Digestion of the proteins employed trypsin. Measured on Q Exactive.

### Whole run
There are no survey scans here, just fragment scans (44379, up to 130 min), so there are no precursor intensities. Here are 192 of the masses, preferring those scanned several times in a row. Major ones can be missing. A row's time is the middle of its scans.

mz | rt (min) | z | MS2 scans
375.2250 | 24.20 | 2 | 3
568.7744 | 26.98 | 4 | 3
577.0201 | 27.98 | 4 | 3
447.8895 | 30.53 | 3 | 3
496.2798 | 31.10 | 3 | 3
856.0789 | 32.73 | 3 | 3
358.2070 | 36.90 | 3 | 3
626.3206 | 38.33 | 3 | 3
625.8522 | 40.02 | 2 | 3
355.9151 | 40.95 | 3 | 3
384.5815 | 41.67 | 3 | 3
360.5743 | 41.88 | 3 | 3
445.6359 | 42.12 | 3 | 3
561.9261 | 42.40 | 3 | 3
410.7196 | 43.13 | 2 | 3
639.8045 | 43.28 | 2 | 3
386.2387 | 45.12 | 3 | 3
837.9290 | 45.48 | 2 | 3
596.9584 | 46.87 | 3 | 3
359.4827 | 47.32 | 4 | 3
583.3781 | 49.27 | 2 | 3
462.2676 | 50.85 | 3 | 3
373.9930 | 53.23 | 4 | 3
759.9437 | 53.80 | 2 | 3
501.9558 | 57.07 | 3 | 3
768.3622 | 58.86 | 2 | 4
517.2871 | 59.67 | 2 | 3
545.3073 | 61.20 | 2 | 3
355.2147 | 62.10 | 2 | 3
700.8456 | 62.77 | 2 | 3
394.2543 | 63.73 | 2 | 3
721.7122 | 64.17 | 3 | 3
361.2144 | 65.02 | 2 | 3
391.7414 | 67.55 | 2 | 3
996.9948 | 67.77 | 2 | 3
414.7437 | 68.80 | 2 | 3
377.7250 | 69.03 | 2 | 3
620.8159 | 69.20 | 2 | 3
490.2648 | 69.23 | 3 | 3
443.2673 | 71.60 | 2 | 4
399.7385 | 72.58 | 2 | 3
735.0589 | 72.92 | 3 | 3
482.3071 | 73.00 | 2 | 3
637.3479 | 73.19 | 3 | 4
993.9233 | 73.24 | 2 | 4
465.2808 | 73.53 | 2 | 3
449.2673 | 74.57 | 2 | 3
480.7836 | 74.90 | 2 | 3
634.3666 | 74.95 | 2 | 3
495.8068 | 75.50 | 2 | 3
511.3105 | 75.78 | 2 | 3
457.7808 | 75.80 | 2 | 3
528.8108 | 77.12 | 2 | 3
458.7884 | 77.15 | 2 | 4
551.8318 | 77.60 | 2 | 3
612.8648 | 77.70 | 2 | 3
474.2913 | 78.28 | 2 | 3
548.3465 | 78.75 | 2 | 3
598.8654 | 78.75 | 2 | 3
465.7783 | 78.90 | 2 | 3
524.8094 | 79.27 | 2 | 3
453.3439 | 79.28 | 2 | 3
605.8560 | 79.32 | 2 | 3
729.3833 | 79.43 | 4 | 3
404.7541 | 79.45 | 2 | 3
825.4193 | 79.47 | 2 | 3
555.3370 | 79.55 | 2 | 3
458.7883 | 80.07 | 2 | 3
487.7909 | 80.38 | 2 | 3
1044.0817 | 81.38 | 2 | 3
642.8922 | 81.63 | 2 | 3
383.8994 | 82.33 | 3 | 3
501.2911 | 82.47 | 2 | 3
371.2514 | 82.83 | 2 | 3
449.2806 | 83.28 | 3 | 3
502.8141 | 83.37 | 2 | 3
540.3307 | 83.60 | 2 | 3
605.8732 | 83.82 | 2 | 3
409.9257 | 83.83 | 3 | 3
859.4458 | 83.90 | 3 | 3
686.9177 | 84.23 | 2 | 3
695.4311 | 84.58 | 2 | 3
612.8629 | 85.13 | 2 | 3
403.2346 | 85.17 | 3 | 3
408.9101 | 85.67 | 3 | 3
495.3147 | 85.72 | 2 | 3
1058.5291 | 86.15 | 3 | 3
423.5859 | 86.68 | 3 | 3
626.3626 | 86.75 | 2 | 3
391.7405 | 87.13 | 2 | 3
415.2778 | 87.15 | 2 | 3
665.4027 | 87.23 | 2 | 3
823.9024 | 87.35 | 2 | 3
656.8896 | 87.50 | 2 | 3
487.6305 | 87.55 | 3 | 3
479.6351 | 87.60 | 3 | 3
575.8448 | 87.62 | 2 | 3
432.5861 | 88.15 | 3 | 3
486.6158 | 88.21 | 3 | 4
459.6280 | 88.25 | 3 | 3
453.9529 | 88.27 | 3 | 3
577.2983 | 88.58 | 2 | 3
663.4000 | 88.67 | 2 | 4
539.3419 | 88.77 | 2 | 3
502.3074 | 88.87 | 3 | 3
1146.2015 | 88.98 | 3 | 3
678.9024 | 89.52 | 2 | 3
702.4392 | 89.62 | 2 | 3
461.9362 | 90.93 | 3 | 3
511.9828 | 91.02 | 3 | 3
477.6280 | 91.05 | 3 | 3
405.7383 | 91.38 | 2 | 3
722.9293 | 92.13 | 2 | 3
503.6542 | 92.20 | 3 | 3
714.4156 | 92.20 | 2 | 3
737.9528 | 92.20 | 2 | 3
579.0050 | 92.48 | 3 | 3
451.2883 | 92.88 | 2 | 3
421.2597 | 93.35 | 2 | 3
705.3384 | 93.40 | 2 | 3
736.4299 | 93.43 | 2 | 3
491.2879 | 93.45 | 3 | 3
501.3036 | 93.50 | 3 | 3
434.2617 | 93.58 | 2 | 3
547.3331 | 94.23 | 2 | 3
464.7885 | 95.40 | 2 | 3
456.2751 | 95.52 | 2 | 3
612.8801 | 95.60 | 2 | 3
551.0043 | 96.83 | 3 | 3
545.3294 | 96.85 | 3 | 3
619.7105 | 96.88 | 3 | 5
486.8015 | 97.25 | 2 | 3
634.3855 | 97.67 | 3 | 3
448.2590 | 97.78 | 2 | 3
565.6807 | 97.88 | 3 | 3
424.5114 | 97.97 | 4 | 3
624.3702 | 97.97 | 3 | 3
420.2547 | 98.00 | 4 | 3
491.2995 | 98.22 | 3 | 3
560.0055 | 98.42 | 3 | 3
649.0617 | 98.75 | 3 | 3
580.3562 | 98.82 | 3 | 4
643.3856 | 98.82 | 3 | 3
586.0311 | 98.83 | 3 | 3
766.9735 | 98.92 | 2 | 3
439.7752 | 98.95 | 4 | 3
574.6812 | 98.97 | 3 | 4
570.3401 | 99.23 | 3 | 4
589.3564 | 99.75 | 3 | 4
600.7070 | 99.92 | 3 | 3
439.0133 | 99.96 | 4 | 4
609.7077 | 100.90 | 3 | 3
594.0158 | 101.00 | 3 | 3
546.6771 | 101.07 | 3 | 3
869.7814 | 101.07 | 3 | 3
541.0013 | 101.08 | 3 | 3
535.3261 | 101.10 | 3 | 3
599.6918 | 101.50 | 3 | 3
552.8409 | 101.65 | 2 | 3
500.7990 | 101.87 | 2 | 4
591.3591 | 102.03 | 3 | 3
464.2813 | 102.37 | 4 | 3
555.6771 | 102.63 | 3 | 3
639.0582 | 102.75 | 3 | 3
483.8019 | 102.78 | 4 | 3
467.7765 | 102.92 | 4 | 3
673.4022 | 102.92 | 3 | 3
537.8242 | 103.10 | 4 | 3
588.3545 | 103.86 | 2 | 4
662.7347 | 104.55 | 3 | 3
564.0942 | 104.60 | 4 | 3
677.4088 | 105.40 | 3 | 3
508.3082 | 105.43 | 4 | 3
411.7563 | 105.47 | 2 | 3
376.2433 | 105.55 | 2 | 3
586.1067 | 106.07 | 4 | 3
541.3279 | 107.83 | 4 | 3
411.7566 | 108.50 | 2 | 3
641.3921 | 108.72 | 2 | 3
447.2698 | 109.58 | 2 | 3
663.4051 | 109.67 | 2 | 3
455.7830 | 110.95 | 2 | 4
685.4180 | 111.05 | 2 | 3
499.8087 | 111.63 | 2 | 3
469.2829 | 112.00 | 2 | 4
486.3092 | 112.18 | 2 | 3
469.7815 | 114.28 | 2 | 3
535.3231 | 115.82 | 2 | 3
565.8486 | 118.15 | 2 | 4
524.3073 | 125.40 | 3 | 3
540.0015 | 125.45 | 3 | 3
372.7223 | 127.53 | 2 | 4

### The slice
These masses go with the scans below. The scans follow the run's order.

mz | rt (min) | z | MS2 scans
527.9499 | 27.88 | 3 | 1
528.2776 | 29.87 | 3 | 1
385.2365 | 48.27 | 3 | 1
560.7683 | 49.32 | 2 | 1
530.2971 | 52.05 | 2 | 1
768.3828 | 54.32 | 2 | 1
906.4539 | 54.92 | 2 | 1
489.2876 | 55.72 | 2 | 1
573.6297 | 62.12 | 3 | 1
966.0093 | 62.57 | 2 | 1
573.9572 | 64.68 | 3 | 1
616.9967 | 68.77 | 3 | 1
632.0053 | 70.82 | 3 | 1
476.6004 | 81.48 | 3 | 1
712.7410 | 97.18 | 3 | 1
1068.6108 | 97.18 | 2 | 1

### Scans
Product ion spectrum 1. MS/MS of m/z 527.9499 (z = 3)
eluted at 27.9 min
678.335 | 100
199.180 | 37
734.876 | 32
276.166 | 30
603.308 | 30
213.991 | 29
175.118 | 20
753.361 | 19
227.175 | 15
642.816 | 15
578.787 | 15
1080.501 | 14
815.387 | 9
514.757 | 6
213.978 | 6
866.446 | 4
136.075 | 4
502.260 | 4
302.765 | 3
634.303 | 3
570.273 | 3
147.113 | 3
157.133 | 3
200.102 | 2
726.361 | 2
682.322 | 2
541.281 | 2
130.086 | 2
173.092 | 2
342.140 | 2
Assignment: ILAQQGRPDTPETR
Probability: 99%
Annotation: 175.12 is y1 | 276.17 is y2 | 502.26 is y4 | 603.31 is y5 | 815.39 is y7 | 514.76 is y9++ | 578.79 is y10++ | 642.82 is y11++ | 678.34 is y12++ | 734.88 is y13++ | 227.18 is b2 | 570.27 is y10-NH3++ | 634.30 is y11-NH3++ | 726.36 is y13-NH3++ | 199.18 is a2 | 200.10 is internal AQ

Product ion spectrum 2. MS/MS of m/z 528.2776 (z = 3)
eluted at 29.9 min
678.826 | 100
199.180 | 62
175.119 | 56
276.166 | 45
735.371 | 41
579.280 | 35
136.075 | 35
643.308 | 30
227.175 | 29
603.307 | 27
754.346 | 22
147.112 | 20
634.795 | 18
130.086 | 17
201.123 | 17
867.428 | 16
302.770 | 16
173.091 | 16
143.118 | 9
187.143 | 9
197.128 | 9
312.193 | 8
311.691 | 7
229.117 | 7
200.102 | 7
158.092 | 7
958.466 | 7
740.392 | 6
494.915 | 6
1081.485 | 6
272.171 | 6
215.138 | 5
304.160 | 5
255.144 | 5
Relative to scan 1, this peptide measures about 0.98 Da heavier. Recurring here: that scan's b2, y1, y2 and y5. Shifted by that mass, divided by the ion's charge: that scan's y10++ to 579.28, y11++ to 643.31, y12++ to 678.83, y13++ to 735.37.
Assignment: ILAQQ[Deamidated]GRPDTPETR
Probability: 90%
Annotation: 175.12 is y1 | 276.17 is y2 | 603.31 is y5 | 579.28 is y10++ | 643.31 is y11++ | 678.83 is y12++ | 735.37 is y13++ | 227.18 is b2 | 158.09 is y1-NH3 | 634.80 is y11-NH3++ | 199.18 is a2 | 200.10 is internal AQ

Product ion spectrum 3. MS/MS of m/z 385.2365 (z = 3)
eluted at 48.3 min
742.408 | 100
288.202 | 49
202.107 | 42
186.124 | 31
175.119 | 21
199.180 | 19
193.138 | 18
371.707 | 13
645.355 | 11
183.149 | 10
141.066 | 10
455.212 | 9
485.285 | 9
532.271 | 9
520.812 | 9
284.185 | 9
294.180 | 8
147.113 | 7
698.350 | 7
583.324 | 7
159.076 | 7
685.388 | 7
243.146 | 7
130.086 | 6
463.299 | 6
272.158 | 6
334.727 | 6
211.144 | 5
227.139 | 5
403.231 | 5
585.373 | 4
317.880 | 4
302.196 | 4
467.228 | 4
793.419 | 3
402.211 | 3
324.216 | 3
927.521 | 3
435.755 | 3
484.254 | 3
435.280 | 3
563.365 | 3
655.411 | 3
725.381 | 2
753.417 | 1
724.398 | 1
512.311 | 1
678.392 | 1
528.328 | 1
Assignment: ILGKPLEDIR
Probability: 99%
Annotation: 175.12 is y1 | 288.20 is y2 | 403.23 is y3 | 532.27 is y4 | 645.36 is y5 | 742.41 is y6 | 371.71 is y6++ | 435.76 is y7++ | 927.52 is y8 | 520.81 is y9++ | 724.40 is y6-H2O | 725.38 is y6-NH3 | 199.18 is a2 | 183.15 is internal PL-CO | 186.12 is internal GK | 211.14 is internal PL | 455.21 is internal PLED

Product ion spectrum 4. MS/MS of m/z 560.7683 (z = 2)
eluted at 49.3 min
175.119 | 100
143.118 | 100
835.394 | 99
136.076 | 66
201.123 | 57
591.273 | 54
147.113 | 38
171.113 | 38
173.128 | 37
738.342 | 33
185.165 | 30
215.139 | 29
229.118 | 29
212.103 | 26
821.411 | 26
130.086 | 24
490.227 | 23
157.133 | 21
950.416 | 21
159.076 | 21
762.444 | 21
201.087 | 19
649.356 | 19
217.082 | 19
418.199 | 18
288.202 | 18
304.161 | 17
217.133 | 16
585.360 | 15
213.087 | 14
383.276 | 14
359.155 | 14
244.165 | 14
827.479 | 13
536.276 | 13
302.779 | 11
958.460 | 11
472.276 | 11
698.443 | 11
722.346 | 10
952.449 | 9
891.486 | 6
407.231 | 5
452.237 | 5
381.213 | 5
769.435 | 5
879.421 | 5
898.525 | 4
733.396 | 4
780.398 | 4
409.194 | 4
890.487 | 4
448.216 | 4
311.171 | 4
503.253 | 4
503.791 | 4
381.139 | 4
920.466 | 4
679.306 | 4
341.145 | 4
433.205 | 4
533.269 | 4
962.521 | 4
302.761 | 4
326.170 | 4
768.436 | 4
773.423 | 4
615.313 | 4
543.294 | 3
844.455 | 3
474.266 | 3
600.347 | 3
Assignment: GIDPFTGQ[Deamidated]ER
Probability: 99%
Annotation: 175.12 is y1 | 304.16 is y2 | 433.21 is y3 | 490.23 is y4 | 591.27 is y5 | 738.34 is y6 | 835.39 is y7 | 418.20 is y7++ | 950.42 is y8 | 171.11 is b2 | 409.19 is y7-H2O++ | 143.12 is a2 | 326.17 is internal IDP

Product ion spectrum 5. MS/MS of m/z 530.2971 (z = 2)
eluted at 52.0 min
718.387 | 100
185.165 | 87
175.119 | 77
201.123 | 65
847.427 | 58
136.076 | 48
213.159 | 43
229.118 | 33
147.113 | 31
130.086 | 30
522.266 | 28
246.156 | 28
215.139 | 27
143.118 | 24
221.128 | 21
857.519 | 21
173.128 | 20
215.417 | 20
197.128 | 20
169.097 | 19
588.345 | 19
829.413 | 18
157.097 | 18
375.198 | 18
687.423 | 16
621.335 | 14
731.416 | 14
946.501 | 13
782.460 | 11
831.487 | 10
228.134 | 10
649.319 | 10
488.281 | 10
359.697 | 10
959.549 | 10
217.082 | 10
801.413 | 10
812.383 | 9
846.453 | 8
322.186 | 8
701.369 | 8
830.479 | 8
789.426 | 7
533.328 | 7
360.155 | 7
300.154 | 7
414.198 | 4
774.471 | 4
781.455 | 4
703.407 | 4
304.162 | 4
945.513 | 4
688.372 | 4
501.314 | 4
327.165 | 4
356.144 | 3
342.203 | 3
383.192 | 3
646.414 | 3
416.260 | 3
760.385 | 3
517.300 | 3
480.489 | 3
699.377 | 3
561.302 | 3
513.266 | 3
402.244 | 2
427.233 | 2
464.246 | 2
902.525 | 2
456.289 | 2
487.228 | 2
Assignment: LVEPVFEAR
Probability: 99%
Annotation: 175.12 is y1 | 246.16 is y2 | 375.20 is y3 | 522.27 is y4 | 621.34 is y5 | 718.39 is y6 | 359.70 is y6++ | 847.43 is y7 | 946.50 is y8 | 213.16 is b2 | 342.20 is b3 | 829.41 is y7-H2O | 185.17 is a2 | 197.13 is internal PV | 201.12 is internal VE-CO | 229.12 is internal VE

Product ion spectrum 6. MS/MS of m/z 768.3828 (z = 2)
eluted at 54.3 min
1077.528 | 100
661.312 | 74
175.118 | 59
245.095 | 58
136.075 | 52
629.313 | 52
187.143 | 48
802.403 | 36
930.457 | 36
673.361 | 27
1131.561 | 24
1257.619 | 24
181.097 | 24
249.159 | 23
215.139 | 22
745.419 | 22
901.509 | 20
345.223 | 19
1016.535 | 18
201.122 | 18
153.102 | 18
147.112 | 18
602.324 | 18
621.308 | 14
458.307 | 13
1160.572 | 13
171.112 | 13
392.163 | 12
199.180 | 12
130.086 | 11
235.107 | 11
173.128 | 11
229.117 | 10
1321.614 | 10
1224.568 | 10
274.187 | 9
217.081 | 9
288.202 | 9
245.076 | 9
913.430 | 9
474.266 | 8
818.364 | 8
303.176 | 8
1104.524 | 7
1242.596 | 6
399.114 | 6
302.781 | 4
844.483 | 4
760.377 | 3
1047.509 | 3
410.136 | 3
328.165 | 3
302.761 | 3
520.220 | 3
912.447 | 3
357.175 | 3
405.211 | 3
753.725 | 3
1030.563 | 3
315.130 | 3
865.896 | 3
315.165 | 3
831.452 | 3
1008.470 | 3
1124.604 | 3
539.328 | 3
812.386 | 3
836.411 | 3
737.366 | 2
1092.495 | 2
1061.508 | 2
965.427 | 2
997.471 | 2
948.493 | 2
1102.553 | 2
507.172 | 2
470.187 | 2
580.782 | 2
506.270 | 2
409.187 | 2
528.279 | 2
Assignment: TLPM[Oxidation]FQEAQEAVR
Probability: 99%
Annotation: 175.12 is y1 | 274.19 is y2 | 345.22 is y3 | 474.27 is y4 | 602.32 is y5 | 673.36 is y6 | 802.40 is y7 | 930.46 is y8 | 1077.53 is y9 | 1224.57 is y10 | 1321.61 is y11 | 661.31 is y11++ | 215.14 is b2 | 912.45 is y8-H2O | 913.43 is y8-NH3 | 1160.57 is y10-CH4SO | 1257.62 is y11-CH4SO | 629.31 is y11-CH4SO++ | 187.14 is a2 | 171.11 is internal AV | 245.10 is internal PM[Oxidation] | 392.16 is internal PM[Oxidation]F | 520.22 is internal PM[Oxidation]FQ

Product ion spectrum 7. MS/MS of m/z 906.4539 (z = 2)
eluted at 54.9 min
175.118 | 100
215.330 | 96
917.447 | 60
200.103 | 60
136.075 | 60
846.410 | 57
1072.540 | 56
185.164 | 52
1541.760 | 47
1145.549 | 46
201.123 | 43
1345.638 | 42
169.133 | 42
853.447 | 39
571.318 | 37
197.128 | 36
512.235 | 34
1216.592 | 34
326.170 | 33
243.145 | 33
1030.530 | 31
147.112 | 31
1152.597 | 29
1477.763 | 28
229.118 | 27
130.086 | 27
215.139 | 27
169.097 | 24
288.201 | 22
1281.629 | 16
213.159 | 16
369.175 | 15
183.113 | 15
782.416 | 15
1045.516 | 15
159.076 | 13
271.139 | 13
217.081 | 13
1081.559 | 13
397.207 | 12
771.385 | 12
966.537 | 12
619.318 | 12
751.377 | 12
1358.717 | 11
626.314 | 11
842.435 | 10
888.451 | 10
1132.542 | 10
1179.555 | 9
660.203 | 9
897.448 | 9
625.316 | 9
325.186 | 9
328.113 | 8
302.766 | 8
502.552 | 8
Assignment: AAGAPVEADIAGM[Oxidation]APGELR
Probability: 99%
Annotation: 175.12 is y1 | 288.20 is y2 | 571.32 is y5 | 846.41 is y8 | 917.45 is y9 | 1030.53 is y10 | 1145.55 is y11 | 1216.59 is y12 | 1345.64 is y13 | 1541.76 is y15 | 771.39 is y15++ | 200.10 is b3 | 271.14 is b4 | 782.42 is y8-CH4SO | 853.45 is y9-CH4SO | 966.54 is y10-CH4SO | 1081.56 is y11-CH4SO | 1152.60 is y12-CH4SO | 1477.76 is y15-CH4SO | 243.15 is a4 | 897.45 is prec-H2O++ | 325.19 is internal GAPV | 326.17 is internal PVE | 397.21 is internal APVE | 512.24 is internal PVEAD | 625.32 is internal PVEADI

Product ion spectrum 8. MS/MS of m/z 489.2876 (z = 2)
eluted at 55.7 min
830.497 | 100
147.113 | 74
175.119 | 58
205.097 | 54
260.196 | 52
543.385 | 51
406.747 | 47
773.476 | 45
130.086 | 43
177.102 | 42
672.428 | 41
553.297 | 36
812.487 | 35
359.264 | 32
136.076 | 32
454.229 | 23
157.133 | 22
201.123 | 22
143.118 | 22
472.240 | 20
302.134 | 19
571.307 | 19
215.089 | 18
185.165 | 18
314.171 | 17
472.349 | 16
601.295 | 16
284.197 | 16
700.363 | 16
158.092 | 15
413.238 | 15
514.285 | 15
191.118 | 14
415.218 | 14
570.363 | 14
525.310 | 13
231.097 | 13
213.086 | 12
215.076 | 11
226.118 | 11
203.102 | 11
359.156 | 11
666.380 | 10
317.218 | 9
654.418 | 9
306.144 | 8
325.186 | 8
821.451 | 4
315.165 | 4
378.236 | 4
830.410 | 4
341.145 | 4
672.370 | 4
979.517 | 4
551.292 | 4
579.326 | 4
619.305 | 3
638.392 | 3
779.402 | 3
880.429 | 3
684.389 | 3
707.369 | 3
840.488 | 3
Assignment: FGTEALVIK
Probability: 99%
Annotation: 147.11 is y1 | 260.20 is y2 | 359.26 is y3 | 472.35 is y4 | 543.39 is y5 | 672.43 is y6 | 773.48 is y7 | 830.50 is y8 | 205.10 is b2 | 306.14 is b3 | 619.31 is b6 | 130.09 is y1-NH3 | 654.42 is y6-H2O | 378.24 is y7-H2O++ | 812.49 is y8-H2O | 406.75 is y8-H2O++ | 601.30 is b6-H2O | 700.36 is b7-H2O | 177.10 is a2 | 203.10 is internal TE-CO | 213.09 is internal TE-H2O | 231.10 is internal TE | 284.20 is internal ALV | 302.13 is internal TEA | 314.17 is internal EAL | 359.16 is internal GTEA | 413.24 is internal EALV | 415.22 is internal TEAL

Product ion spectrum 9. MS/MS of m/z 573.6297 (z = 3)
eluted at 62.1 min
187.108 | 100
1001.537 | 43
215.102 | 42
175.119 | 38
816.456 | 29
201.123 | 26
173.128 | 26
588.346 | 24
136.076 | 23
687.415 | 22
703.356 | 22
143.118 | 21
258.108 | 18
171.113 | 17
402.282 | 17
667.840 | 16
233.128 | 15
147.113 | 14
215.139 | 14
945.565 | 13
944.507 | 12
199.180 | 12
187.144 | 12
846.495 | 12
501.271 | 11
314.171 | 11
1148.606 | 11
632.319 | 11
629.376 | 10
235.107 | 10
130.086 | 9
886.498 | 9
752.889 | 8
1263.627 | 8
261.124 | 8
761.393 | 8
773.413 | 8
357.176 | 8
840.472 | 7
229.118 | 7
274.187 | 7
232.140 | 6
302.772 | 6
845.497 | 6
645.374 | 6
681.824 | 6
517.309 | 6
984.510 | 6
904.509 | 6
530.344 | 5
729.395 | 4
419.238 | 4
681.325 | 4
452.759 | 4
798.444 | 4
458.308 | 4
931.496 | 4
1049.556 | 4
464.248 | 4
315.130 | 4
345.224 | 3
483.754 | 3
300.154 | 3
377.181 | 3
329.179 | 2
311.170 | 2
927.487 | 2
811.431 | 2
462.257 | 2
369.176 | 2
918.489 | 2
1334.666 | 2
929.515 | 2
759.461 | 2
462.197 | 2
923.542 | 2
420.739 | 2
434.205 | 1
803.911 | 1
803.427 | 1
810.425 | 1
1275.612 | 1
Assignment: DVVAADFGQEVADKVR
Probability: 99%
Annotation: 175.12 is y1 | 274.19 is y2 | 402.28 is y3 | 517.31 is y4 | 588.35 is y5 | 687.42 is y6 | 816.46 is y7 | 944.51 is y8 | 1001.54 is y9 | 501.27 is y9++ | 1148.61 is y10 | 1263.63 is y11 | 632.32 is y11++ | 1334.67 is y12 | 667.84 is y12++ | 703.36 is y13++ | 752.89 is y14++ | 215.10 is b2 | 314.17 is b3 | 798.44 is y7-H2O | 927.49 is y8-NH3 | 464.25 is y8-NH3++ | 984.51 is y9-NH3 | 187.11 is a2 | 143.12 is internal VA-CO | 171.11 is internal VA | 201.12 is internal EV-CO | 229.12 is internal EV | 258.11 is internal QE | 300.15 is internal EVA | 315.13 is internal GQE | 357.18 is internal QEV | 462.20 is internal FGQE

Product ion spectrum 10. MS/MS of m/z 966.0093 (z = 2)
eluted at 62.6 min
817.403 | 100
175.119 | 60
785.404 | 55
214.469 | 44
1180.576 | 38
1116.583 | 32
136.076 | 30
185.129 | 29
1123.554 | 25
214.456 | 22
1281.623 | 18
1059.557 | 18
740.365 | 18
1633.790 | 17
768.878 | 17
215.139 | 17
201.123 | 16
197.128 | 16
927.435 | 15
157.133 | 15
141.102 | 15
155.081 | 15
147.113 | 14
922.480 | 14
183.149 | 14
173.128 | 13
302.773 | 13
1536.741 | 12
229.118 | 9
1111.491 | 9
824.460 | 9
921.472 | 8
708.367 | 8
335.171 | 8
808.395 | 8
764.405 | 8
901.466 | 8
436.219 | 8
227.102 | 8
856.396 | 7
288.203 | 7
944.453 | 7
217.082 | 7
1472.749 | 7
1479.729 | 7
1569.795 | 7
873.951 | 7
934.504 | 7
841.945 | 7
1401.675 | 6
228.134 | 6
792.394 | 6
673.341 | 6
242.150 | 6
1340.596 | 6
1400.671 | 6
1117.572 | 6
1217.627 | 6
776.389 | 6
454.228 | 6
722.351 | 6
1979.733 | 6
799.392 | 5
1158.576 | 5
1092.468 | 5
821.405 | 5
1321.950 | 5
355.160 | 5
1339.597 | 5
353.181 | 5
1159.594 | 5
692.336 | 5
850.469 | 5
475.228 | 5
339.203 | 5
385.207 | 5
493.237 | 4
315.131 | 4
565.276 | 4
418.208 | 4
Assignment: IALPGPTTGPVAQYGSM[Oxidation]VR
Probability: 99%
Annotation: 175.12 is y1 | 565.28 is y5 | 856.40 is y7 | 927.44 is y8 | 1123.55 is y10 | 1180.58 is y11 | 1281.62 is y12 | 1479.73 is y14 | 740.37 is y14++ | 1536.74 is y15 | 768.88 is y15++ | 1633.79 is y16 | 817.40 is y16++ | 873.95 is y17++ | 185.13 is b2 | 792.39 is y7-CH4SO | 1059.56 is y10-CH4SO | 1116.58 is y11-CH4SO | 1217.63 is y12-CH4SO | 708.37 is y14-CH4SO++ | 1472.75 is y15-CH4SO | 1569.80 is y16-CH4SO | 785.40 is y16-CH4SO++ | 808.40 is y16-H2O++ | 841.95 is y17-CH4SO++ | 157.13 is a2 | 155.08 is internal PG | 197.13 is internal PV | 339.20 is internal ALPG | 353.18 is internal PGPT | 454.23 is internal PGPTT | 136.08 is immonium Y

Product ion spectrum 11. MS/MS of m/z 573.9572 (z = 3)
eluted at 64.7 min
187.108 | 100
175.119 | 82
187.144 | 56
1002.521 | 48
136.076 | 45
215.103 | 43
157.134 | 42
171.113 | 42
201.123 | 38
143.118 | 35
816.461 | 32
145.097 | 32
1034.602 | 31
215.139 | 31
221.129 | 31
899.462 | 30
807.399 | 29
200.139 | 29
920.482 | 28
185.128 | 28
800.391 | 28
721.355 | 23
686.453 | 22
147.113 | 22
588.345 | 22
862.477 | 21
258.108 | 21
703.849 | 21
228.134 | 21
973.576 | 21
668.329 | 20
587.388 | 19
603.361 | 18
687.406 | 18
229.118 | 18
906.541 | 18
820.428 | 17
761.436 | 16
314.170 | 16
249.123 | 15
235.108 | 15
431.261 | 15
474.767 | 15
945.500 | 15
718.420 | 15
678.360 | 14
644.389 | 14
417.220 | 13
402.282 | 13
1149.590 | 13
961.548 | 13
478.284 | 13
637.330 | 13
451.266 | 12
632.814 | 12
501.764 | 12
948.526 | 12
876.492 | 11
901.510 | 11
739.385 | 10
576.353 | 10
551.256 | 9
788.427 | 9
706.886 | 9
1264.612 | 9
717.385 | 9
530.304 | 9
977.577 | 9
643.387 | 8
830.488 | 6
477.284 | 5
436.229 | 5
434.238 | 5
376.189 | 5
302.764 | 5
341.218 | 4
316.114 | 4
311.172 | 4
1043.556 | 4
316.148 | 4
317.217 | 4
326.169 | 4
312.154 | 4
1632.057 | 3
Against scan 9, this peptide measures about 0.98 Da heavier. The peaks in common include scan 9's b2, b3, y1, y3, y5 and y7. Moved by the same mass, divided by the ion's charge: that scan's y8 to 945.50, y9 to 1002.52, y9++ to 501.76, y10 to 1149.59, y11 to 1264.61.
Assignment: DVVAADFGQ[Deamidated]EVADKVR
Probability: 99%
Annotation: 175.12 is y1 | 402.28 is y3 | 588.35 is y5 | 816.46 is y7 | 945.50 is y8 | 1002.52 is y9 | 501.76 is y9++ | 1149.59 is y10 | 1264.61 is y11 | 632.81 is y11++ | 668.33 is y12++ | 703.85 is y13++ | 215.10 is b2 | 314.17 is b3 | 187.11 is a2 | 258.11 is internal AAD | 316.11 is internal GQ[Deamidated]E | 341.22 is internal VVAA

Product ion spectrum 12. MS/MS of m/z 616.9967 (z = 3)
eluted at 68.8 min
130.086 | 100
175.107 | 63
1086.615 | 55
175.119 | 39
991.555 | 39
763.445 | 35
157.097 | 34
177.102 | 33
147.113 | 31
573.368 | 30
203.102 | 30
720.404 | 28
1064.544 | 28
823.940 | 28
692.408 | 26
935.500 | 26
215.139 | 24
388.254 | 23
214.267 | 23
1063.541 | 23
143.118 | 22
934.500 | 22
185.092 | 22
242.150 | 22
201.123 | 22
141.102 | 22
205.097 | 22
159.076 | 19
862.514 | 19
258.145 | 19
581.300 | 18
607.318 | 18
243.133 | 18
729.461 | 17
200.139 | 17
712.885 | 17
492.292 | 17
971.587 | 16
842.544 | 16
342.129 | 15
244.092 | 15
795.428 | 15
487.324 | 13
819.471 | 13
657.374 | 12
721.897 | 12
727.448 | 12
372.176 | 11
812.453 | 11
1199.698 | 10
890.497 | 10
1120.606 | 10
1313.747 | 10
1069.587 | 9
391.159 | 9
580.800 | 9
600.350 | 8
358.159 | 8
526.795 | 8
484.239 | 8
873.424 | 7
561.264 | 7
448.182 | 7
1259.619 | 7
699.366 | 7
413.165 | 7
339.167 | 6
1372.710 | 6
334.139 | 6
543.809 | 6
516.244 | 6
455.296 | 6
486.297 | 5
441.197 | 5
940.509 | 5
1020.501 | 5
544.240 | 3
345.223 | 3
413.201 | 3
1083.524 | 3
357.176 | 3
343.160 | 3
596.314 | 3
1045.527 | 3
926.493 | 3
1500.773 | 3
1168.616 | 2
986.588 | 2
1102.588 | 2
Assignment: TTGFENIDELNKVLQK
Probability: 99%
Annotation: 147.11 is y1 | 388.25 is y3 | 487.32 is y4 | 729.46 is y6 | 842.54 is y7 | 971.59 is y8 | 486.30 is y8++ | 1086.62 is y9 | 543.81 is y9++ | 1199.70 is y10 | 600.35 is y10++ | 1313.75 is y11 | 657.37 is y11++ | 721.90 is y12++ | 795.43 is y13++ | 823.94 is y14++ | 203.10 is b2 | 130.09 is y1-NH3 | 258.15 is y2-NH3 | 1069.59 is y9-NH3 | 712.89 is y12-H2O++ | 185.09 is b2-H2O | 175.11 is a2 | 334.14 is internal GFE | 339.17 is internal ENI-H2O | 343.16 is internal NID | 357.18 is internal ENI | 358.16 is internal IDE | 391.16 is internal FEN | 448.18 is internal GFEN | 455.30 is internal LNKV

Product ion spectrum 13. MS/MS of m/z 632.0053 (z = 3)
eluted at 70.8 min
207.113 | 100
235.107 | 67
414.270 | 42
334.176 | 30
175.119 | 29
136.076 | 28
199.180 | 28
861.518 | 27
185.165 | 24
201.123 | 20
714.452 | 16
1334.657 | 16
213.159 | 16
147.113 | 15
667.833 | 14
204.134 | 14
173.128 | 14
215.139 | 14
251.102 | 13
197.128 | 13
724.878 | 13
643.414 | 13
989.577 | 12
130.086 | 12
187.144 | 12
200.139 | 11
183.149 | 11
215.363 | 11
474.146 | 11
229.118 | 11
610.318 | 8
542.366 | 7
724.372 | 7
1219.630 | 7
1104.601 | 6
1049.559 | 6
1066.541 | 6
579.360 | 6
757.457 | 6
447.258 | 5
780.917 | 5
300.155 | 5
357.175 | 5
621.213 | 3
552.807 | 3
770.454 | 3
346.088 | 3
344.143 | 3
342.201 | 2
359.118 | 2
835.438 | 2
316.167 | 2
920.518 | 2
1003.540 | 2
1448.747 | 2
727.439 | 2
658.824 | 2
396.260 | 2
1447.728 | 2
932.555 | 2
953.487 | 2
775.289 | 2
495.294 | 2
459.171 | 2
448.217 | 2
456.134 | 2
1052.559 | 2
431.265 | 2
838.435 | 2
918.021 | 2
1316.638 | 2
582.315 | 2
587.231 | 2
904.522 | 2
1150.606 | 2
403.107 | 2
Assignment: unknown

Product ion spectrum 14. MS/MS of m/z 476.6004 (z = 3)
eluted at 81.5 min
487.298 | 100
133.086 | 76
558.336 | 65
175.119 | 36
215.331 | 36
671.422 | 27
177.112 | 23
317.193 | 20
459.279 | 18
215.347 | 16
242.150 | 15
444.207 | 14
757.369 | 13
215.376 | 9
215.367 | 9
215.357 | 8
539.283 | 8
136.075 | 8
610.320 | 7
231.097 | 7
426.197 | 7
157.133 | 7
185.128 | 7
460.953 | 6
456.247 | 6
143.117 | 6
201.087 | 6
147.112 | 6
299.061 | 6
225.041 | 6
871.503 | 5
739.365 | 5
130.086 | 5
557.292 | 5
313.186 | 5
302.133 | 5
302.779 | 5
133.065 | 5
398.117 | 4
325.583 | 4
Assignment: TEAAALAELAGLAAR
Probability: 99%
Annotation: 175.12 is y1 | 317.19 is y3 | 487.30 is y5 | 558.34 is y6 | 671.42 is y7 | 871.50 is y9 | 231.10 is b2 | 302.13 is b3 | 444.21 is b5 | 557.29 is b6 | 757.37 is b8 | 426.20 is b5-H2O | 539.28 is b6-H2O | 610.32 is b7-H2O | 739.37 is b8-H2O | 157.13 is internal AL-CO | 185.13 is internal AL | 201.09 is internal EA | 242.15 is internal LAG | 313.19 is internal AGLA

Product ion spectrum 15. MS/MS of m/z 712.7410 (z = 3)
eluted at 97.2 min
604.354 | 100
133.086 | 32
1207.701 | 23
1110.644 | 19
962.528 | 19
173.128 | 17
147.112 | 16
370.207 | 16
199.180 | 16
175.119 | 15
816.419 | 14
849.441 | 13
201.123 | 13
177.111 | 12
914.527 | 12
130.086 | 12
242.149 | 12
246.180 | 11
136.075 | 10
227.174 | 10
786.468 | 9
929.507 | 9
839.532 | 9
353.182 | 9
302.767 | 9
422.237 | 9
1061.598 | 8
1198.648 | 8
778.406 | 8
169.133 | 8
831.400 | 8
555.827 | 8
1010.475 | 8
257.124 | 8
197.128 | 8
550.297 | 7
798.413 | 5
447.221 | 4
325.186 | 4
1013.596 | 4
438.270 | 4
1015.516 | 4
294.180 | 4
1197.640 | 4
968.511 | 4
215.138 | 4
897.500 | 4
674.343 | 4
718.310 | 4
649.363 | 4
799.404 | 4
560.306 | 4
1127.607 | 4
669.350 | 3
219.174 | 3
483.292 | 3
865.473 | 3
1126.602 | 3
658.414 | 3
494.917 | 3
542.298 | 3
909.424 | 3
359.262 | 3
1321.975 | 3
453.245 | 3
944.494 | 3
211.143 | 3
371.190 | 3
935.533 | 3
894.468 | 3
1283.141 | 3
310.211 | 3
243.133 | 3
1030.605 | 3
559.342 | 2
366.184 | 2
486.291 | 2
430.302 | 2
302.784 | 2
Assignment: IQQIEFGLPPVQQVEALVK
Probability: 99%
Annotation: 147.11 is y1 | 246.18 is y2 | 359.26 is y3 | 430.30 is y4 | 559.34 is y5 | 658.41 is y6 | 786.47 is y7 | 914.53 is y8 | 1013.60 is y9 | 1110.64 is y10 | 555.83 is y10++ | 1207.70 is y11 | 604.35 is y11++ | 242.15 is b2 | 370.21 is b3 | 483.29 is b4 | 816.42 is b7 | 929.51 is b8 | 130.09 is y1-NH3 | 897.50 is y8-NH3 | 353.18 is b3-NH3 | 798.41 is b7-H2O | 799.40 is b7-NH3 | 169.13 is internal PV-CO | 197.13 is internal PV | 211.14 is internal LP | 215.14 is internal IE-CO | 243.13 is internal IE | 257.12 is internal QQ | 294.18 is internal PPV | 325.19 is internal PVQ | 371.19 is internal QIE | 422.24 is internal PPVQ | 447.22 is internal IEFG | 453.25 is internal PVQQ | 550.30 is internal PPVQQ | 649.36 is internal PPVQQV

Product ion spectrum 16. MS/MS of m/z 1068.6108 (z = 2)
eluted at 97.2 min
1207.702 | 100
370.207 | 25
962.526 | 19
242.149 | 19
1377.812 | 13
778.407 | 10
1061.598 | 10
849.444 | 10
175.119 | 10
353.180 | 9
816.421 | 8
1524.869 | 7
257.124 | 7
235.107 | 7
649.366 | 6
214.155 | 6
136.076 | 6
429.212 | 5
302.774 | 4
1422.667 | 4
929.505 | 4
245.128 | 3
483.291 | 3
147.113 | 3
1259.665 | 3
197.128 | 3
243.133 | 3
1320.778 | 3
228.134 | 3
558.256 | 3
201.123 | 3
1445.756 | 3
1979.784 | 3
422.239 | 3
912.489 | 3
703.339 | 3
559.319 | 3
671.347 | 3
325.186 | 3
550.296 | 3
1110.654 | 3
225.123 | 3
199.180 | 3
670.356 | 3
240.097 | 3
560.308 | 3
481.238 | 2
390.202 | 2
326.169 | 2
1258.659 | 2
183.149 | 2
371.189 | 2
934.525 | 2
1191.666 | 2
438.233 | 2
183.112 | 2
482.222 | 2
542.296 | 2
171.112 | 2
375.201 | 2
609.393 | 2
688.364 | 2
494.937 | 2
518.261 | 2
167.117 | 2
Same neutral mass as scan 15, in a different charge state and at about the same time. Recurring here: scan 15's b2, b3, b4, b7, b8, y1, y10 and y11.
Assignment: IQQIEFGLPPVQQVEALVK
Probability: 99%
Annotation: 147.11 is y1 | 1110.65 is y10 | 1207.70 is y11 | 1320.78 is y12 | 1377.81 is y13 | 1524.87 is y14 | 242.15 is b2 | 370.21 is b3 | 483.29 is b4 | 816.42 is b7 | 929.51 is b8 | 225.12 is b2-NH3 | 353.18 is b3-NH3 | 912.49 is b8-NH3 | 214.16 is a2 | 171.11 is internal GL | 197.13 is internal PV | 228.13 is internal VQ | 243.13 is internal IE | 257.12 is internal QQ | 325.19 is internal PVQ | 371.19 is internal QIE | 390.20 is internal IEF | 422.24 is internal PPVQ | 518.26 is internal QIEF | 550.30 is internal PPVQQ | 649.37 is internal PPVQQV

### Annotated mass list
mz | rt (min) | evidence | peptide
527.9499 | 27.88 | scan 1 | ILAQQGRPDTPETR
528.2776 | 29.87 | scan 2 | ILAQQ[Deamidated]GRPDTPETR
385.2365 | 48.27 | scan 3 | ILGKPLEDIR
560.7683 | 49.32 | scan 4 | GIDPFTGQ[Deamidated]ER
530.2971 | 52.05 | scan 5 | LVEPVFEAR
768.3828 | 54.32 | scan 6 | TLPM[Oxidation]FQEAQEAVR
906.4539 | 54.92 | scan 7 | AAGAPVEADIAGM[Oxidation]APGELR
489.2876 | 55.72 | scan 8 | FGTEALVIK
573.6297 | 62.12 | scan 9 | DVVAADFGQEVADKVR
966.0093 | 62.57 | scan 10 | IALPGPTTGPVAQYGSM[Oxidation]VR
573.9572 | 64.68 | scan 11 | DVVAADFGQ[Deamidated]EVADKVR
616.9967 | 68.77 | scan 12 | TTGFENIDELNKVLQK
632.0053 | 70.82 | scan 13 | unassigned
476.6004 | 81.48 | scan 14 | TEAAALAELAGLAAR
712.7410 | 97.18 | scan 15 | IQQIEFGLPPVQQVEALVK
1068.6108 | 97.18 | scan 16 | IQQIEFGLPPVQQVEALVK